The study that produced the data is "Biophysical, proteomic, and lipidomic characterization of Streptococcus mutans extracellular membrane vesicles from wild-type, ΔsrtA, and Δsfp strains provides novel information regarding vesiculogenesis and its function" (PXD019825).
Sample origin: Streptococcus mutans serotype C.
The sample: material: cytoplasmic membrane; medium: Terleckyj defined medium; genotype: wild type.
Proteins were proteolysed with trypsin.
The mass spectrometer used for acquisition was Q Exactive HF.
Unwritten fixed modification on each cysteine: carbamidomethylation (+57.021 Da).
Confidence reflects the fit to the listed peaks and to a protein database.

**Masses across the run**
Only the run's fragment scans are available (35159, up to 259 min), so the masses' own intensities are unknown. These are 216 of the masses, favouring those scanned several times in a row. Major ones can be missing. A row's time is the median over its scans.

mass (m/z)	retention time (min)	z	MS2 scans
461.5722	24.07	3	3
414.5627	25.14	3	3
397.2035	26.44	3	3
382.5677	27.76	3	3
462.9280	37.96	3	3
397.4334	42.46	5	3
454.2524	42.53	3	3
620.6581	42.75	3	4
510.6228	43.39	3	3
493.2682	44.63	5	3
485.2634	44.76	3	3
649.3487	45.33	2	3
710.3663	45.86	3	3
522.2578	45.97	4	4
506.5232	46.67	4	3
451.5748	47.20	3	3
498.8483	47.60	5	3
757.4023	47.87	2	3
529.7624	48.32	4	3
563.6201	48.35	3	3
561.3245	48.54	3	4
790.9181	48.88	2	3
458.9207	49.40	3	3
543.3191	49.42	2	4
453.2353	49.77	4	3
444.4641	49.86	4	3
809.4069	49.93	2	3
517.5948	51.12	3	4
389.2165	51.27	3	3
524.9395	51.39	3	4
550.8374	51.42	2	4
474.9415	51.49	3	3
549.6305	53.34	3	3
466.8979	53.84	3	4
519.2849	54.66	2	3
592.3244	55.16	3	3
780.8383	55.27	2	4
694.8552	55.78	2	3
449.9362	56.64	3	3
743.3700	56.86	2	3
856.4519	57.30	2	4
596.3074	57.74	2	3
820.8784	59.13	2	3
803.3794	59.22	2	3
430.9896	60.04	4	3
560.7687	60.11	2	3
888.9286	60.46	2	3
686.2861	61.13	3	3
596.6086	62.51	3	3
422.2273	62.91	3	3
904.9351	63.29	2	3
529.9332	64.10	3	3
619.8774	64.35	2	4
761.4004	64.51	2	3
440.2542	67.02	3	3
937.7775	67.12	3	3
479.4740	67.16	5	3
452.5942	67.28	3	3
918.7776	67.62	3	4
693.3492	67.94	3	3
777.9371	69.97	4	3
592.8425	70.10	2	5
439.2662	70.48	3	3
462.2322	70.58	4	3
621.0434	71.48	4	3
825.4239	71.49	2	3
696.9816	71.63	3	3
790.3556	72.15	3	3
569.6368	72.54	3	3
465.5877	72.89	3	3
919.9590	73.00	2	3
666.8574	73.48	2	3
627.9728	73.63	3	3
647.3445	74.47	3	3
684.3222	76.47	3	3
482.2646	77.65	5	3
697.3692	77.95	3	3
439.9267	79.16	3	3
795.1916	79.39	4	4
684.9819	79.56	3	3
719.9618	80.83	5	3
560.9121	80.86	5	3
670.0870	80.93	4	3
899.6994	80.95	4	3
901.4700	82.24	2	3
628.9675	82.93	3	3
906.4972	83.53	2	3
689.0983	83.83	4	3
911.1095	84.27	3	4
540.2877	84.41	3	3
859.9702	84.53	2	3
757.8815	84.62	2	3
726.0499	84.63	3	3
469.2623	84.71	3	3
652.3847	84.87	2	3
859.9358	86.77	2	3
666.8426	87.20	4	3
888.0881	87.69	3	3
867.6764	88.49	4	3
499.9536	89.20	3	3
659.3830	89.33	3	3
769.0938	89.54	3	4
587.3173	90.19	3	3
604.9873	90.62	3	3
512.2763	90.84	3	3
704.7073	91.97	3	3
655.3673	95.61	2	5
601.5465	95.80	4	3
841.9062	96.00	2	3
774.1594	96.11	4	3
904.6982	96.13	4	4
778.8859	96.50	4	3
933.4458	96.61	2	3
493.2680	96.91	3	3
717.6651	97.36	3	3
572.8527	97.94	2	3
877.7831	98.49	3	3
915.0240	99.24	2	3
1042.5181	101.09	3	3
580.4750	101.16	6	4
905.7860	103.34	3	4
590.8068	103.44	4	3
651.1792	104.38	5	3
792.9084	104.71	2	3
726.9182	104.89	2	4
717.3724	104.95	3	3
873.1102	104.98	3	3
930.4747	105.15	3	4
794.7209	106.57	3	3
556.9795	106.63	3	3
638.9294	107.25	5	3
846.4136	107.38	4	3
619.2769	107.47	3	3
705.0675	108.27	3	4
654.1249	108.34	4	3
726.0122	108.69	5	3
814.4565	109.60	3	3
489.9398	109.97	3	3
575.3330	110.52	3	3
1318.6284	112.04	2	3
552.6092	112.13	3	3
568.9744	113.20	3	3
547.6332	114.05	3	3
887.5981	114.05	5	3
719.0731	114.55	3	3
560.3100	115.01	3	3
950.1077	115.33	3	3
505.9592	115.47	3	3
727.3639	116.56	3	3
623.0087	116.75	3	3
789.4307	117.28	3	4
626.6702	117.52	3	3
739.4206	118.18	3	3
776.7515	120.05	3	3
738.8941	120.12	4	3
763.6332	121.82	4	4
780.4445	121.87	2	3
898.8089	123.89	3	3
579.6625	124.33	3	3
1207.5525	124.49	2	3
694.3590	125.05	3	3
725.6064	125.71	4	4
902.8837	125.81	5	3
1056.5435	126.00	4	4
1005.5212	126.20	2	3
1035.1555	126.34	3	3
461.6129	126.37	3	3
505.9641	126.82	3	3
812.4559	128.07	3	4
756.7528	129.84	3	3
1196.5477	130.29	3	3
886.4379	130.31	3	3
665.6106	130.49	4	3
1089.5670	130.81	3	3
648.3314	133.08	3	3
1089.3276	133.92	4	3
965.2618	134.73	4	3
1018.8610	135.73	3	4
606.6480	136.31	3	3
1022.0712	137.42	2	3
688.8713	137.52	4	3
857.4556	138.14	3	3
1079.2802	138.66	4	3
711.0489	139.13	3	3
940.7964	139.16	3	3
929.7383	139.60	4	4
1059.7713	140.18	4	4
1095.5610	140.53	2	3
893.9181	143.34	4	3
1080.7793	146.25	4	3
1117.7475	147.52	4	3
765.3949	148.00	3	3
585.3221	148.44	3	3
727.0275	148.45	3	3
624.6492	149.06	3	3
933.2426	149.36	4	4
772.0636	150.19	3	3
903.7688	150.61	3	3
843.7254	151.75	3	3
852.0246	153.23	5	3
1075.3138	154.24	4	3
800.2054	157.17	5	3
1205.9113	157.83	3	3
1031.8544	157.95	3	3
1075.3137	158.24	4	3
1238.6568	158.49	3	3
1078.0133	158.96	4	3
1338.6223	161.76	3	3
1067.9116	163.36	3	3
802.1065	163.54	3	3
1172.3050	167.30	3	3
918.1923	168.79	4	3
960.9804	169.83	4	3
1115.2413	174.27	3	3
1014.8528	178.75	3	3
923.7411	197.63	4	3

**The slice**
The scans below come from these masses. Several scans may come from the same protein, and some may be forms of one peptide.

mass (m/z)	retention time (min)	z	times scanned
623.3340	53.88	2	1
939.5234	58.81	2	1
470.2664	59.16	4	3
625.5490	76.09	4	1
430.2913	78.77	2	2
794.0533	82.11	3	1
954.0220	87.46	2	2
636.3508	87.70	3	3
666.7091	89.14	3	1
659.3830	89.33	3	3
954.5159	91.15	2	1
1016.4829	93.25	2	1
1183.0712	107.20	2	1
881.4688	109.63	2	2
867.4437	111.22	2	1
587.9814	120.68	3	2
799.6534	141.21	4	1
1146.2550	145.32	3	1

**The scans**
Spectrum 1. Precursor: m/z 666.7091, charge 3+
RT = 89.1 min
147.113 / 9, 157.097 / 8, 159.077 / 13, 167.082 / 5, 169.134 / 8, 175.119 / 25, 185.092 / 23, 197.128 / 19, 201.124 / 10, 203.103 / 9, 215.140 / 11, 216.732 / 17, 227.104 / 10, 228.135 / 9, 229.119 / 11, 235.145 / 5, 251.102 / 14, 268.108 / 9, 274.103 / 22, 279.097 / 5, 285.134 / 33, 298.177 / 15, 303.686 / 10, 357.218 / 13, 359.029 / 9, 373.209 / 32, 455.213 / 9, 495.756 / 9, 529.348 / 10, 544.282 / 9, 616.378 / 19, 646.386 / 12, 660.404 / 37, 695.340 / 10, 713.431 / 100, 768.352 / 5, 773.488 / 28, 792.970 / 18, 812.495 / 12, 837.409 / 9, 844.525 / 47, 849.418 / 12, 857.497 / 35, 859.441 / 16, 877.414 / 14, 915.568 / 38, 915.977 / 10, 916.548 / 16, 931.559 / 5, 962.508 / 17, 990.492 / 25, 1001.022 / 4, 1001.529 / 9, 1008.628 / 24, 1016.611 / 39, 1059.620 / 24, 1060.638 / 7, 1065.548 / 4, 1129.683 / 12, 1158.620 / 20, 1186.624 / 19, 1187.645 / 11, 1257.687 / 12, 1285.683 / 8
Putative IDs:
1. FHEAGITVIPVVPSVALAR and a sodium ion in place of a proton (+21.982 Da), position not fixed by the fragments - 90%
From: Probable nitronate monooxygenase (fabK, A0AAX1K2D7)
Peaks accounted for: 175.119 [y1], 285.134 [b2], 357.218 [y7²⁺], 495.756 [b9²⁺], 529.348 [y5], 544.282 [b10²⁺], 616.378 [y6], 713.431 [y7], 812.495 [y8], 849.418 [a8], 857.497 [y17²⁺], 877.414 [b8], 962.508 [a9], 990.492 [b9], 1008.628 [y10], 1186.624 [b11], 1285.683 [b12]

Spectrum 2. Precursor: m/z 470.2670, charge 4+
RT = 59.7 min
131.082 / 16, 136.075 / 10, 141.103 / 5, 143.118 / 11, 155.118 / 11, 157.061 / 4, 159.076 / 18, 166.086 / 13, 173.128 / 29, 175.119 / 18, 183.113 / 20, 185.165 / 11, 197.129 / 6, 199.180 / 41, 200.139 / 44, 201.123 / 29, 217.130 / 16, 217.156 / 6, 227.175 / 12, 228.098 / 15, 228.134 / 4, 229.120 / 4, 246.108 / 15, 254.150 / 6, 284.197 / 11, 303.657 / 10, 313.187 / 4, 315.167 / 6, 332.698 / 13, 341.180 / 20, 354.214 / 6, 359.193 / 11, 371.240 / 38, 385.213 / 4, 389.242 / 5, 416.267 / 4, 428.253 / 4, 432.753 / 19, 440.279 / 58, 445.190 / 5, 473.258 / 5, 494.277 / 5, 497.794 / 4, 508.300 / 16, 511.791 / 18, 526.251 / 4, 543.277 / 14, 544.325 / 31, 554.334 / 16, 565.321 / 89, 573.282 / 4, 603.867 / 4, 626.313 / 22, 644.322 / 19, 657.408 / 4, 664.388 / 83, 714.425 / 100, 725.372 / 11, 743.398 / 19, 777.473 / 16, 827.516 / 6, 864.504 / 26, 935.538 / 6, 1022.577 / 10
Putative IDs:
1. AKDIDTVISASIVGHPVR - 99%
From: Probable nitronate monooxygenase (fabK, A0AAX1K2D7)
Peaks accounted for: 131.082 [int. SA-CO], 159.076 [int. SA], 173.128 [int. TV-CO], 175.119 [y1], 183.113 [b2-NH3], 197.129 [int. PV], 200.139 [b2], 201.123 [int. TV], 228.098 [int. SAS-H2O], 229.120 [int. DI], 246.108 [int. SAS], 315.167 [b3], 332.698 [y6²⁺], 354.214 [y3-NH3], 359.193 [int. ISAS], 371.240 [y3], 389.242 [y7²⁺], 428.253 [b4], 432.753 [y8²⁺], 445.190 [int. DIDT], 508.300 [y4], 511.791 [y10²⁺], 526.251 [b5-NH3], 543.277 [b5], 565.321 [y5], 626.313 [b6-H2O], 644.322 [b6], 664.388 [y6], 743.398 [b7], 777.473 [y7], 864.504 [y8], 935.538 [y9], 1022.577 [y10]

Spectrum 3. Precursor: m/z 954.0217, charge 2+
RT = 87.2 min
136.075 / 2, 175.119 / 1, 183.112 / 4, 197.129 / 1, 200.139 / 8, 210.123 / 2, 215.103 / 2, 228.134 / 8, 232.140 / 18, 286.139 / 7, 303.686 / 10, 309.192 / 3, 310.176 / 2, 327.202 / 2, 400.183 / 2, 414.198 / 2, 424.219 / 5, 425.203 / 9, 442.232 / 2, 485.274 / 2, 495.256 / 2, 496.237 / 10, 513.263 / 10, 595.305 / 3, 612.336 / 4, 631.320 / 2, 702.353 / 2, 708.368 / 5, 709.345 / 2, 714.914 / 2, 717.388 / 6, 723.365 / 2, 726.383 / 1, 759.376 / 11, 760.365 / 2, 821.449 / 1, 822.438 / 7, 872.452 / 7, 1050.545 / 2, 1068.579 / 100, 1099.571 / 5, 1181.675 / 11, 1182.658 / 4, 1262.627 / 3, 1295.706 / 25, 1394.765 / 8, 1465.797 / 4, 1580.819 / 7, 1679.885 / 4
Putative IDs:
1. QVVDAVNIPVIGAGGVADGR - 99%
From: Probable nitronate monooxygenase (fabK, A0AAX1K2D7)
Peaks accounted for: 175.119 [y1], 197.129 [int. PV], 200.139 [a2], 210.123 [b2-H2O], 215.103 [int. VD], 228.134 [b2], 232.140 [y2], 286.139 [int. VDA], 309.192 [b3-H2O], 310.176 [b3-NH3], 327.202 [b3], 400.183 [int. DAVN], 424.219 [b4-H2O], 425.203 [b4-NH3], 442.232 [b4], 485.274 [a5], 495.256 [b5-H2O], 496.237 [b5-NH3], 513.263 [b5], 595.305 [b6-NH3], 612.336 [b6], 631.320 [y7], 702.353 [y8], 708.368 [b7-H2O], 709.345 [b7-NH3], 726.383 [b7], 759.376 [y9], 821.449 [b8-H2O], 822.438 [b8-NH3], 872.452 [y10], 1068.579 [y12], 1181.675 [y13], 1295.706 [y14], 1394.765 [y15], 1465.797 [y16], 1580.819 [y17], 1679.885 [y18]

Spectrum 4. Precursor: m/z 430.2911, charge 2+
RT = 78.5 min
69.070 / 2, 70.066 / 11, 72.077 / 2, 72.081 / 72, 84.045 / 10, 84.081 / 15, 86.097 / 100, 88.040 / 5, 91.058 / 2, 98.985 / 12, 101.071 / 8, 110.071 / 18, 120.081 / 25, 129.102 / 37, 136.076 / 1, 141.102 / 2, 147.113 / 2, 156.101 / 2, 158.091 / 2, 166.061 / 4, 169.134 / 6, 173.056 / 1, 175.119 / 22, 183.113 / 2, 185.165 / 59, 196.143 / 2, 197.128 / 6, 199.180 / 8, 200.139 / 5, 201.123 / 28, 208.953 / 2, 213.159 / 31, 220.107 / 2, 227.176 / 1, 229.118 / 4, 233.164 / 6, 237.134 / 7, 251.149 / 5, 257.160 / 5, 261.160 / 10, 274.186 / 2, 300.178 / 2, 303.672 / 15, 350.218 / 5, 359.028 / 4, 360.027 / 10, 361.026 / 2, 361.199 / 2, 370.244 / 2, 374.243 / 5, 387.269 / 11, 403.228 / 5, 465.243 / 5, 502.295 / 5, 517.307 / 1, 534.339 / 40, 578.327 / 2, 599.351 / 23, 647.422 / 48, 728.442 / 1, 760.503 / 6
Putative IDs: unidentified
Several fragments fit a peptide of similar m/z: DLVHLVQLAKPVVER, charge 4, m/z 429.76; its peaks: 175.119 [y1], 229.118 [b2], 403.228 [y3], 465.243 [b4], 502.295 [y4], 578.327 [b5], 599.351 [y5]

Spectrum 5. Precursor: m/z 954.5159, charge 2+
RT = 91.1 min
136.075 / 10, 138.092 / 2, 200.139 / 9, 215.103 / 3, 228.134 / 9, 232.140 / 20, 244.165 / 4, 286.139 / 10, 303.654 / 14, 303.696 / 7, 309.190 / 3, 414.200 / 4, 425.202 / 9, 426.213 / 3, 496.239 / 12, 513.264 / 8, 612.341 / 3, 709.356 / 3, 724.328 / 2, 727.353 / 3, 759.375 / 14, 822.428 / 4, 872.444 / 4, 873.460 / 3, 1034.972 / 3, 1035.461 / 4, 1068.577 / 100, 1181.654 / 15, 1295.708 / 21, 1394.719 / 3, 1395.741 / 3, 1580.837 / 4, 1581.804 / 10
Relative to scan 3, this peptide measures about 0.99 Da heavier. Shared peaks include scan 3's b2, b5, b6, y2, y9, y10, y12 and y13. Moved by the same mass: that scan's y15 to 1395.741, y17 to 1581.804.
Putative IDs:
1. QVVDAVN[Deamidated]IPVIGAGGVADGR - 60%
2. QVVDAVNIPVIGAGGVADGR as its M+1 isotope - 25%
Deamidation and a 13C precursor both add about 1 Da.
From: Probable nitronate monooxygenase (fabK, A0AAX1K2D7)
Peaks accounted for, taking the likeliest candidate: 200.139 [a2], 215.103 [int. VD], 228.134 [b2], 232.140 [y2], 286.139 [int. VDA], 309.190 [b3-H2O], 425.202 [b4-NH3], 496.239 [b5-NH3], 513.264 [b5], 612.341 [b6], 709.356 [b7-H2O], 727.353 [b7], 759.375 [y9], 822.428 [b8-H2O], 872.444 [y10], 1068.577 [y12], 1181.654 [y13], 1395.741 [y15], 1581.804 [y17]

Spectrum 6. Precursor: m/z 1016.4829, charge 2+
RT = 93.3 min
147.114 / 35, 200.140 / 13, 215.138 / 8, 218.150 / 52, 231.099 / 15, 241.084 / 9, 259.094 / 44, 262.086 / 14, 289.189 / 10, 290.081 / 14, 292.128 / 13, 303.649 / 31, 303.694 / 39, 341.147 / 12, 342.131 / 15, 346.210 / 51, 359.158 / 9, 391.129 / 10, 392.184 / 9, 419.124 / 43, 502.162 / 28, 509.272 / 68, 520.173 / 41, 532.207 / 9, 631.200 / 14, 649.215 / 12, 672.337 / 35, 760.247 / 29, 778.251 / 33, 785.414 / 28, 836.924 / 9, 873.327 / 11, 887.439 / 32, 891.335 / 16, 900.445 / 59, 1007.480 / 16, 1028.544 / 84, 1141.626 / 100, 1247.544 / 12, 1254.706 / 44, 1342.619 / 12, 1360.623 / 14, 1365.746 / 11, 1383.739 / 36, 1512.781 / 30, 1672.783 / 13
Putative IDs:
1. EETCEEILKDLYYGAAK - 99%
From: Probable nitronate monooxygenase (fabK, A0AAX1K2D7)
Peaks accounted for: 147.114 [y1], 200.140 [y2-H2O], 218.150 [y2], 231.099 [a2], 241.084 [b2-H2O], 259.094 [b2], 262.086 [int. TC], 289.189 [y3], 290.081 [int. CE], 292.128 [int. YGA], 342.131 [b3-H2O], 346.210 [y4], 391.129 [int. ETC], 392.184 [int. DLY], 419.124 [int. CEE], 502.162 [b4-H2O], 509.272 [y5], 520.173 [b4], 532.207 [int. CEEI], 631.200 [b5-H2O], 649.215 [b5], 672.337 [y6], 760.247 [b6-H2O], 778.251 [b6], 785.414 [y7], 836.924 [y14²⁺], 873.327 [b7-H2O], 887.439 [y15²⁺], 891.335 [b7], 900.445 [y8], 1007.480 [precursor-H2O²⁺], 1028.544 [y9], 1141.626 [y10], 1247.544 [b10], 1254.706 [y11], 1342.619 [b11-H2O], 1360.623 [b11], 1365.746 [y12-H2O], 1383.739 [y12], 1512.781 [y13]

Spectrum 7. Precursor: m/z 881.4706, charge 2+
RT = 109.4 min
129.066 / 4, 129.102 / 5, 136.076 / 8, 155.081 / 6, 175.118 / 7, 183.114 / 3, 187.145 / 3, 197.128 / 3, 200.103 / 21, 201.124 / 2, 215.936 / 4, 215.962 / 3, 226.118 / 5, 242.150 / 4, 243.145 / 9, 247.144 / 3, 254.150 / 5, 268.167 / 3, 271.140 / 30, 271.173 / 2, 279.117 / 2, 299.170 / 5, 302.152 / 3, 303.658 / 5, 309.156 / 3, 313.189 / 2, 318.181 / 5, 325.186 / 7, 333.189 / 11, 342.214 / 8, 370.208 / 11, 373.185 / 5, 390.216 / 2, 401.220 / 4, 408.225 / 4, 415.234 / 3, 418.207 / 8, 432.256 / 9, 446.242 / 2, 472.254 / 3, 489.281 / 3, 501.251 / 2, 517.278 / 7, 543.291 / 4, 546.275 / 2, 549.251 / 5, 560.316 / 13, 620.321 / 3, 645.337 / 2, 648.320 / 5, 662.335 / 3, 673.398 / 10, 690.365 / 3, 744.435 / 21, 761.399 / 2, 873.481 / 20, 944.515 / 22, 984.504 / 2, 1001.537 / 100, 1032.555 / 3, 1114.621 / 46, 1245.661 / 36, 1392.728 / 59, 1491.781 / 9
Putative IDs:
1. GAAAVFMLGAEAIQVGTR - 99%
From: Probable nitronate monooxygenase (fabK, A0AAX1K2D7)
Peaks accounted for: 129.066 [b2], 175.118 [y1], 200.103 [b3], 242.150 [int. IQ], 243.145 [a4], 247.144 [int. VF], 271.140 [b4], 279.117 [int. FM], 302.152 [int. MLG], 313.189 [int. AIQ], 318.181 [int. AVF], 333.189 [y3], 342.214 [a5], 370.208 [b5], 415.234 [y4-NH3], 432.256 [y4], 489.281 [a6], 517.278 [b6], 543.291 [y5-NH3], 560.316 [y5], 620.321 [a7], 648.320 [b7], 673.398 [y6], 744.435 [y7], 761.399 [b8], 873.481 [y8], 944.515 [y9], 984.504 [y10-NH3], 1001.537 [y10], 1114.621 [y11], 1245.661 [y12], 1392.728 [y13]

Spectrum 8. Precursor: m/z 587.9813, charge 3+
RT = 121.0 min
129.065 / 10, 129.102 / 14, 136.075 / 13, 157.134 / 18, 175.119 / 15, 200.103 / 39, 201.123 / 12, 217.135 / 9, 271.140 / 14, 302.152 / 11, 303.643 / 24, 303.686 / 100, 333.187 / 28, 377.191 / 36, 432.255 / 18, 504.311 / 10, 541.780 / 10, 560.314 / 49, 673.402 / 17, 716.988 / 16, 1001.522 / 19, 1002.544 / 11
The same neutral mass as scan 7, at another charge, but 12 min later. The peaks in common include that scan's b2, b3, b4, y1, y3, y4, y5 and y6.
Putative IDs:
1. GAAAVFMLGAEAIQVGTR - 99%
From: Probable nitronate monooxygenase (fabK, A0AAX1K2D7)
Peaks accounted for: 129.065 [b2], 175.119 [y1], 200.103 [b3], 271.140 [b4], 302.152 [int. MLG], 333.187 [y3], 432.255 [y4], 560.314 [y5], 673.402 [y6]

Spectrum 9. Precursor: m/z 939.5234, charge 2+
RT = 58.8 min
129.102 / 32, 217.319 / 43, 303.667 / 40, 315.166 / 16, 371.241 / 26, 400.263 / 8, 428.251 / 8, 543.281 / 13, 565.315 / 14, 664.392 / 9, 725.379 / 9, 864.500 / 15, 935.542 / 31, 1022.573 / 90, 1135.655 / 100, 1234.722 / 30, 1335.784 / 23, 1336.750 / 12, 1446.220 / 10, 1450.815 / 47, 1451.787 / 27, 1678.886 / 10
The same neutral mass as scan 2, in a different charge state. The peaks in common include that scan's b4, b5, y3, y5, y6, y8, y9 and y10.
Putative IDs:
1. AKDIDTVISASIVGHPVR - 99%
From: Probable nitronate monooxygenase (fabK, A0AAX1K2D7)
Peaks accounted for: 315.166 [b3], 371.241 [y3], 428.251 [b4], 543.281 [b5], 565.315 [y5], 664.392 [y6], 725.379 [b7-H2O], 864.500 [y8], 935.542 [y9], 1022.573 [y10], 1135.655 [y11], 1234.722 [y12], 1335.784 [y13], 1450.815 [y14], 1678.886 [y16]

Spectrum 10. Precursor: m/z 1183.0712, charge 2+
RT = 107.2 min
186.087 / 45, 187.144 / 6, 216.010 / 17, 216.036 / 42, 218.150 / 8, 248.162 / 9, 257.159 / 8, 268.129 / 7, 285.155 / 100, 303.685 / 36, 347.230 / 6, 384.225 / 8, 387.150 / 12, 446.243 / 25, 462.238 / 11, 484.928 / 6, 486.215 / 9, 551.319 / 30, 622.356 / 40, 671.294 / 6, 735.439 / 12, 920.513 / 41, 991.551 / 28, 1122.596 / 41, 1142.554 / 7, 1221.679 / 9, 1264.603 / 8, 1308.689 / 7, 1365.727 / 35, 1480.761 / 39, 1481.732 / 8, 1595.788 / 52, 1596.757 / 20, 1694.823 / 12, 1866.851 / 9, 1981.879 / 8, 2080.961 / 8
Putative IDs:
1. NAVVDGDVDN[Deamidated]GSVMAGQIAGFVTK - 98%
From: Probable nitronate monooxygenase (fabK, A0AAX1K2D7)
Peaks accounted for: 186.087 [b2], 248.162 [y2], 257.159 [a3], 268.129 [b3-NH3], 285.155 [b3], 347.230 [y3], 384.225 [b4], 387.150 [int. VDGD], 551.319 [y5], 622.356 [y6], 671.294 [b7], 735.439 [y7], 920.513 [y9], 991.551 [y10], 1122.596 [y11], 1221.679 [y12], 1308.689 [y13], 1365.727 [y14], 1480.761 [y15], 1595.788 [y16], 1694.823 [y17], 1981.879 [y20], 2080.961 [y21]

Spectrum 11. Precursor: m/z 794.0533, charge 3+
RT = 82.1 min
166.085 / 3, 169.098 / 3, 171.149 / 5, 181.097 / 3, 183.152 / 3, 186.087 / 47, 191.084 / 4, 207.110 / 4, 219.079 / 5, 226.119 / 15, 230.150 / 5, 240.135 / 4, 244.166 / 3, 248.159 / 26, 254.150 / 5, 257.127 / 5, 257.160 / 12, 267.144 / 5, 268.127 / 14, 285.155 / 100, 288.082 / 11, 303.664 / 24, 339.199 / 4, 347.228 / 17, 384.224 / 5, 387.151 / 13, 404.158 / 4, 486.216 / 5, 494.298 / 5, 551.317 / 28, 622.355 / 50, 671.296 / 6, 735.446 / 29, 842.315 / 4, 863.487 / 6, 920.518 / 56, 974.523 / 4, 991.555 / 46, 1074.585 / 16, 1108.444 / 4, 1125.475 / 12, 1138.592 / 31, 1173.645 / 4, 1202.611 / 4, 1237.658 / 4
Against scan 10, the neutral mass is about 15.01 Da heavier. Recurring here: scan 10's b7, y2, y3, y5, y6, y7, y9 and y10.
Putative IDs:
1. NAVVDGDVDNGSVM[Oxidation]AGQIAGFVTK - 99%
From: Probable nitronate monooxygenase (fabK, A0AAX1K2D7)
Peaks accounted for: 186.087 [b2], 191.084 [int. M[Oxidation]A-CO], 219.079 [int. M[Oxidation]A], 230.150 [y2-H2O], 248.159 [y2], 257.160 [a3], 267.144 [b3-H2O], 268.127 [b3-NH3], 285.155 [b3], 288.082 [int. DGD], 347.228 [y3], 384.224 [b4], 387.151 [int. VDGD], 404.158 [int. M[Oxidation]AGQ], 494.298 [y4], 551.317 [y5], 622.355 [y6], 671.296 [b7], 735.446 [y7], 863.487 [y8], 920.518 [y9], 974.523 [y10-NH3], 991.555 [y10], 1074.585 [y11-CH4SO], 1125.475 [b12-H2O], 1138.592 [y11], 1237.658 [y12]

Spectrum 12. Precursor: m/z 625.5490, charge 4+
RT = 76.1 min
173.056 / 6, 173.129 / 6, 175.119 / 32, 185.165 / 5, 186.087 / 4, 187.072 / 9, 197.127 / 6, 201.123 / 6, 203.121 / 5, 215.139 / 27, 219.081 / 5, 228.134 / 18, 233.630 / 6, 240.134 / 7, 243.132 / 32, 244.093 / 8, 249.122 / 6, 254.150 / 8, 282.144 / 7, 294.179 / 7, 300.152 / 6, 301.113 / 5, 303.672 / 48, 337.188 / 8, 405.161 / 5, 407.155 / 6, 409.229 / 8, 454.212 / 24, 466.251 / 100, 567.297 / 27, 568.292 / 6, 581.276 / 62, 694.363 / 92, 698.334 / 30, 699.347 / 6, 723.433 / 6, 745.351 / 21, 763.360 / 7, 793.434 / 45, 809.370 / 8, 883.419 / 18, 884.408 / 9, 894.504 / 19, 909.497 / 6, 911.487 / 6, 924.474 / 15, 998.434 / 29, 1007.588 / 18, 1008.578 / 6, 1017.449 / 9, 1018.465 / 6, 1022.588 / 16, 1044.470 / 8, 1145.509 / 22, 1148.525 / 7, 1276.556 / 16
Putative IDs: no peptide assigned

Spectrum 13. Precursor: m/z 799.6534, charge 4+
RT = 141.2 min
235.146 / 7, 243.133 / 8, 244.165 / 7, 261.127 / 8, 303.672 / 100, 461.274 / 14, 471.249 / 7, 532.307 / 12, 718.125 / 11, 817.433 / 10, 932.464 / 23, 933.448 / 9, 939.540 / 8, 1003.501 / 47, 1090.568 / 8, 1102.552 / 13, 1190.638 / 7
Putative IDs:
1. ITELLDIEYPIFQGGM[Oxidation]AWVADGDLAGAVSK - 60%
From: Probable nitronate monooxygenase (fabK, A0AAX1K2D7), if the peptide is right
Peaks accounted for: 243.133 [int. EL], 461.274 [y5], 532.307 [y6], 817.433 [y9], 932.464 [y10], 1003.501 [y11], 1090.568 [b9], 1102.552 [y12]

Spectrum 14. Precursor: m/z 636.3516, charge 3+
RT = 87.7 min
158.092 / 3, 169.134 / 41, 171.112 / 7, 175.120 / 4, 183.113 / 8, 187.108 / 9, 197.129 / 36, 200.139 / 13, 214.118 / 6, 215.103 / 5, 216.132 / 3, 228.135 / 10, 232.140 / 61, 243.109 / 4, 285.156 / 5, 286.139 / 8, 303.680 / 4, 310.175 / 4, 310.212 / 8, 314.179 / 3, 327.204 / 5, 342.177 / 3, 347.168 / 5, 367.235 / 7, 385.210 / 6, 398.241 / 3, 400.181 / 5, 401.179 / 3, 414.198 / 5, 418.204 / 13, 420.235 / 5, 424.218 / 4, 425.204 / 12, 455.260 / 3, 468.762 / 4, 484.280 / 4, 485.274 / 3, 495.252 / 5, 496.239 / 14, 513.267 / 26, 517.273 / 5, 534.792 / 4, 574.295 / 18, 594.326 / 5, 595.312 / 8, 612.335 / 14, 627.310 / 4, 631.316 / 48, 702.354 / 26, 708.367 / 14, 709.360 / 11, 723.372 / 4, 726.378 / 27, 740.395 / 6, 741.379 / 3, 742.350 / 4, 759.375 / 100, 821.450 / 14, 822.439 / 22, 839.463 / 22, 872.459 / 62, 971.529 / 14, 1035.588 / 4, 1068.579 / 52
Same neutral mass as scan 3, at another charge and at about the same time. The peaks in common include that scan's b7, y1, y2, y7, y8, y9, y10 and y12.
Putative IDs:
1. QVVDAVNIPVIGAGGVADGR - 99%
From: Probable nitronate monooxygenase (fabK, A0AAX1K2D7)
Peaks accounted for: 158.092 [y1-NH3], 169.134 [int. PV-CO], 171.112 [int. AV], 175.120 [y1], 187.108 [int. VD-CO], 197.129 [int. PV], 200.139 [a2], 214.118 [int. VN], 215.103 [int. VD], 228.135 [b2], 232.140 [y2], 243.109 [int. GAGG], 285.156 [int. AVN], 286.139 [int. VDA], 310.175 [b3-NH3], 310.212 [int. IPV], 327.204 [b3], 347.168 [y3], 367.235 [int. PVIG], 385.210 [int. VVDA], 398.241 [int. AVNI], 400.181 [int. DAVN], 401.179 [y4-NH3], 418.204 [y4], 424.218 [b4-H2O], 425.204 [b4-NH3], 485.274 [a5], 495.252 [b5-H2O], 496.239 [b5-NH3], 513.267 [b5], 517.273 [y5], 534.792 [y12²⁺], 574.295 [y6], 594.326 [b6-H2O], 595.312 [b6-NH3], 612.335 [b6], 631.316 [y7], 702.354 [y8], 708.367 [b7-H2O], 726.378 [b7], 742.350 [y9-NH3], 759.375 [y9], 821.450 [b8-H2O], 822.439 [b8-NH3], 839.463 [b8], 872.459 [y10], 971.529 [y11], 1035.588 [b10], 1068.579 [y12]

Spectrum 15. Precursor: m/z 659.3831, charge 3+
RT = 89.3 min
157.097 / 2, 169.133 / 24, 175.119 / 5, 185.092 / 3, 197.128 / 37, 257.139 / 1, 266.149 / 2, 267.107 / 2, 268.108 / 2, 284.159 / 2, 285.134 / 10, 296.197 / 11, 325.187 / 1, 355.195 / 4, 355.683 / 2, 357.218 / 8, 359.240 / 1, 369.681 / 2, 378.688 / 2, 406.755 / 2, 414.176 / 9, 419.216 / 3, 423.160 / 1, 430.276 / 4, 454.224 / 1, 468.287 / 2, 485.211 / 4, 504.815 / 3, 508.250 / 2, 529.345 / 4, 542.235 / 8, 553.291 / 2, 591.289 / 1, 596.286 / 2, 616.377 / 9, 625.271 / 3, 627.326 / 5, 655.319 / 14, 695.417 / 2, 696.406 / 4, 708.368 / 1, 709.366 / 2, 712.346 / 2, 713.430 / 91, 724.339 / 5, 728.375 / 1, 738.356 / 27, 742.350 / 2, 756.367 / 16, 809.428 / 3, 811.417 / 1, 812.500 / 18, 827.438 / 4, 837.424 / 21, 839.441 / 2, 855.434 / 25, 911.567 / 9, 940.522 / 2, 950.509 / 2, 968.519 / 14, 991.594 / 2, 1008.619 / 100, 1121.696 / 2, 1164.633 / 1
Compared with scan 1, this peptide measures about 21.98 Da lighter. Shared peaks include that scan's b2, y1, y5, y6, y7, y7²⁺, y8 and y10. Shifted by that mass: scan 1's b8 to 855.434, b9 to 968.519, b11 to 1164.633.
Putative IDs:
1. FHEAGITVIPVVPSVALAR - 99%
From: Probable nitronate monooxygenase (fabK, A0AAX1K2D7)
Peaks accounted for: 157.097 [int. PS-CO], 169.133 [int. PV-CO], 175.119 [y1], 185.092 [int. PS], 197.128 [int. PV], 257.139 [a2], 266.149 [int. VPS-H2O], 267.107 [int. HE], 284.159 [int. VPS], 285.134 [b2], 296.197 [int. PVV], 355.195 [int. PSVA], 357.218 [y7²⁺], 359.240 [y3], 369.681 [b7-H2O²⁺], 378.688 [b7²⁺], 406.755 [y8²⁺], 414.176 [b3], 419.216 [b8-H2O²⁺], 430.276 [y4], 485.211 [b4], 504.815 [y10²⁺], 529.345 [y5], 542.235 [b5], 616.377 [y6], 627.326 [a6], 655.319 [b6], 695.417 [y7-H2O], 696.406 [y7-NH3], 713.430 [y7], 728.375 [a7], 738.356 [b7-H2O], 756.367 [b7], 812.500 [y8], 827.438 [a8], 837.424 [b8-H2O], 855.434 [b8], 911.567 [y9], 940.522 [a9], 950.509 [b9-H2O], 968.519 [b9], 991.594 [y10-NH3], 1008.619 [y10], 1121.696 [y11], 1164.633 [b11]

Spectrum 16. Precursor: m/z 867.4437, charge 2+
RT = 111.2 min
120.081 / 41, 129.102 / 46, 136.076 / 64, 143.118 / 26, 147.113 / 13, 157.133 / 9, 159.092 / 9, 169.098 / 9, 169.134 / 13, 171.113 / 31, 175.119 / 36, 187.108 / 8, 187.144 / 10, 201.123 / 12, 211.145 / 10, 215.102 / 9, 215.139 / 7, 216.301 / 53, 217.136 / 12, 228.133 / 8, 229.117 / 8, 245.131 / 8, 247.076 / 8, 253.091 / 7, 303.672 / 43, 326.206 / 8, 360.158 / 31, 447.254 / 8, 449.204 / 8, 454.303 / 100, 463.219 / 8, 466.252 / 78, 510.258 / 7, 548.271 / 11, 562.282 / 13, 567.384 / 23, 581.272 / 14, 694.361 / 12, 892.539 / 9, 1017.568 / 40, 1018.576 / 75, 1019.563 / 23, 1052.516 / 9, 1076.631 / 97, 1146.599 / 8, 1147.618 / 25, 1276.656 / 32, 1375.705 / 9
Putative IDs: unidentified

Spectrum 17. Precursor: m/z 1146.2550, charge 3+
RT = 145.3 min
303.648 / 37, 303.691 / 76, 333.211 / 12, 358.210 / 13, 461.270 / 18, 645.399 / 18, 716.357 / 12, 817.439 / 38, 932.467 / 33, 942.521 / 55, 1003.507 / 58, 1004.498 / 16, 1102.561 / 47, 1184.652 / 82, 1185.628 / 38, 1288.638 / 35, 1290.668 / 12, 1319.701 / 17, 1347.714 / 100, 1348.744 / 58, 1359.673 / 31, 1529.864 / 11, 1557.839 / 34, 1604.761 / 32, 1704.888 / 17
Putative IDs:
1. TRITELLDIEYPIFQGGMAWVADGDLAGAVSK - 90%
From: Probable nitronate monooxygenase (fabK, A0AAX1K2D7)
Peaks accounted for: 333.211 [y3], 358.210 [int. PIF], 461.270 [y5], 645.399 [y7], 817.439 [y9], 932.467 [y10], 942.521 [b8], 1003.507 [y11], 1102.561 [y12], 1184.652 [b10], 1288.638 [y13], 1347.714 [b11], 1359.673 [y14], 1557.839 [b13], 1604.761 [y17], 1704.888 [b14]

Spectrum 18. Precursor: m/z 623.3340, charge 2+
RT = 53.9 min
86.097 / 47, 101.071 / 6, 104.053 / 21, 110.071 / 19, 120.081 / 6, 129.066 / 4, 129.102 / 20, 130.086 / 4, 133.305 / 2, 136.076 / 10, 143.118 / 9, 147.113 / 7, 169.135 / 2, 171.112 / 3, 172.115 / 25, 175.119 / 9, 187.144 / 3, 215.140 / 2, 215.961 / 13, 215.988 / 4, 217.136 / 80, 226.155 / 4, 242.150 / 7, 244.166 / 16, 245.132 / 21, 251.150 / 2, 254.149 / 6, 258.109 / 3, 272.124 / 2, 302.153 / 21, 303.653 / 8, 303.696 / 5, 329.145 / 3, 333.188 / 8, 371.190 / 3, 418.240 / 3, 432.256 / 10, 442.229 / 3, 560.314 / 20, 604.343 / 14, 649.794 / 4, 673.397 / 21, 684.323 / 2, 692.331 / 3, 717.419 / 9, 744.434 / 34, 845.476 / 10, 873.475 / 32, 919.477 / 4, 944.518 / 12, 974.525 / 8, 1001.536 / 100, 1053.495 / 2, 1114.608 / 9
Relative to scan 8, this peptide measures about 516.27 Da lighter. The peaks in common include scan 8's y1, y3, y4, y5 and y6.
Putative IDs:
1. MLGAEAIQVGTR - 99%
From: Probable nitronate monooxygenase (fabK, A0AAX1K2D7)
Peaks accounted for: 86.097 [imm L/I], 101.071 [imm Q], 104.053 [imm M], 129.066 [int. GA], 143.118 [int. LG-CO], 171.112 [int. LG], 175.119 [y1], 217.136 [a2], 242.150 [int. IQ], 245.132 [b2], 258.109 [int. GAE], 272.124 [int. AEA], 302.153 [b3], 329.145 [int. GAEA], 333.188 [y3], 371.190 [int. LGAE], 432.256 [y4], 442.229 [int. EAIQ], 560.314 [y5], 673.397 [y6], 744.434 [y7], 873.475 [y8], 944.518 [y9], 1001.536 [y10]

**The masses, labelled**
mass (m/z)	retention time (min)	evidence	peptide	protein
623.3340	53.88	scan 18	MLGAEAIQVGTR	fabK
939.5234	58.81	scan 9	AKDIDTVISASIVGHPVR	fabK
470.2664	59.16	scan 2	AKDIDTVISASIVGHPVR	fabK
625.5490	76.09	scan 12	not assigned	-
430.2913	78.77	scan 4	not assigned	-
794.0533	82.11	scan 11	NAVVDGDVDNGSVM[Oxidation]AGQIAGFVTK	fabK
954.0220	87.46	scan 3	QVVDAVNIPVIGAGGVADGR	fabK
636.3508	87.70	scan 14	QVVDAVNIPVIGAGGVADGR	fabK
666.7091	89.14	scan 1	FHEAGITVIPVVPSVALAR and a sodium ion in place of a proton (+21.982 Da), position not fixed by the fragments	fabK
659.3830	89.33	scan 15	FHEAGITVIPVVPSVALAR	fabK
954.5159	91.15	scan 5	QVVDAVN[Deamidated]IPVIGAGGVADGR (uncertain)	fabK
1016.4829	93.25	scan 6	EETCEEILKDLYYGAAK	fabK
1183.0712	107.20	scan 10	NAVVDGDVDN[Deamidated]GSVMAGQIAGFVTK	fabK
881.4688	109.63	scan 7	GAAAVFMLGAEAIQVGTR	fabK
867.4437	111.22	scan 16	not assigned	-
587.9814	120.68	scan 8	GAAAVFMLGAEAIQVGTR	fabK
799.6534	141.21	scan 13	ITELLDIEYPIFQGGM[Oxidation]AWVADGDLAGAVSK (uncertain)	fabK, if the peptide is right
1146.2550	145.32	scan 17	TRITELLDIEYPIFQGGMAWVADGDLAGAVSK	fabK

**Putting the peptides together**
- Scans 1, 2, 3, 5, 6, 7, 8, 9, 10, 11, 14, 15, 17 and 18: 8 peptides of Probable nitronate monooxygenase (fabK, A0AAX1K2D7). These scans cover residues 3-34, 106-124, 156-193, 213-230 and 267-307 of its 321 residues. Scan 13 may belong here too.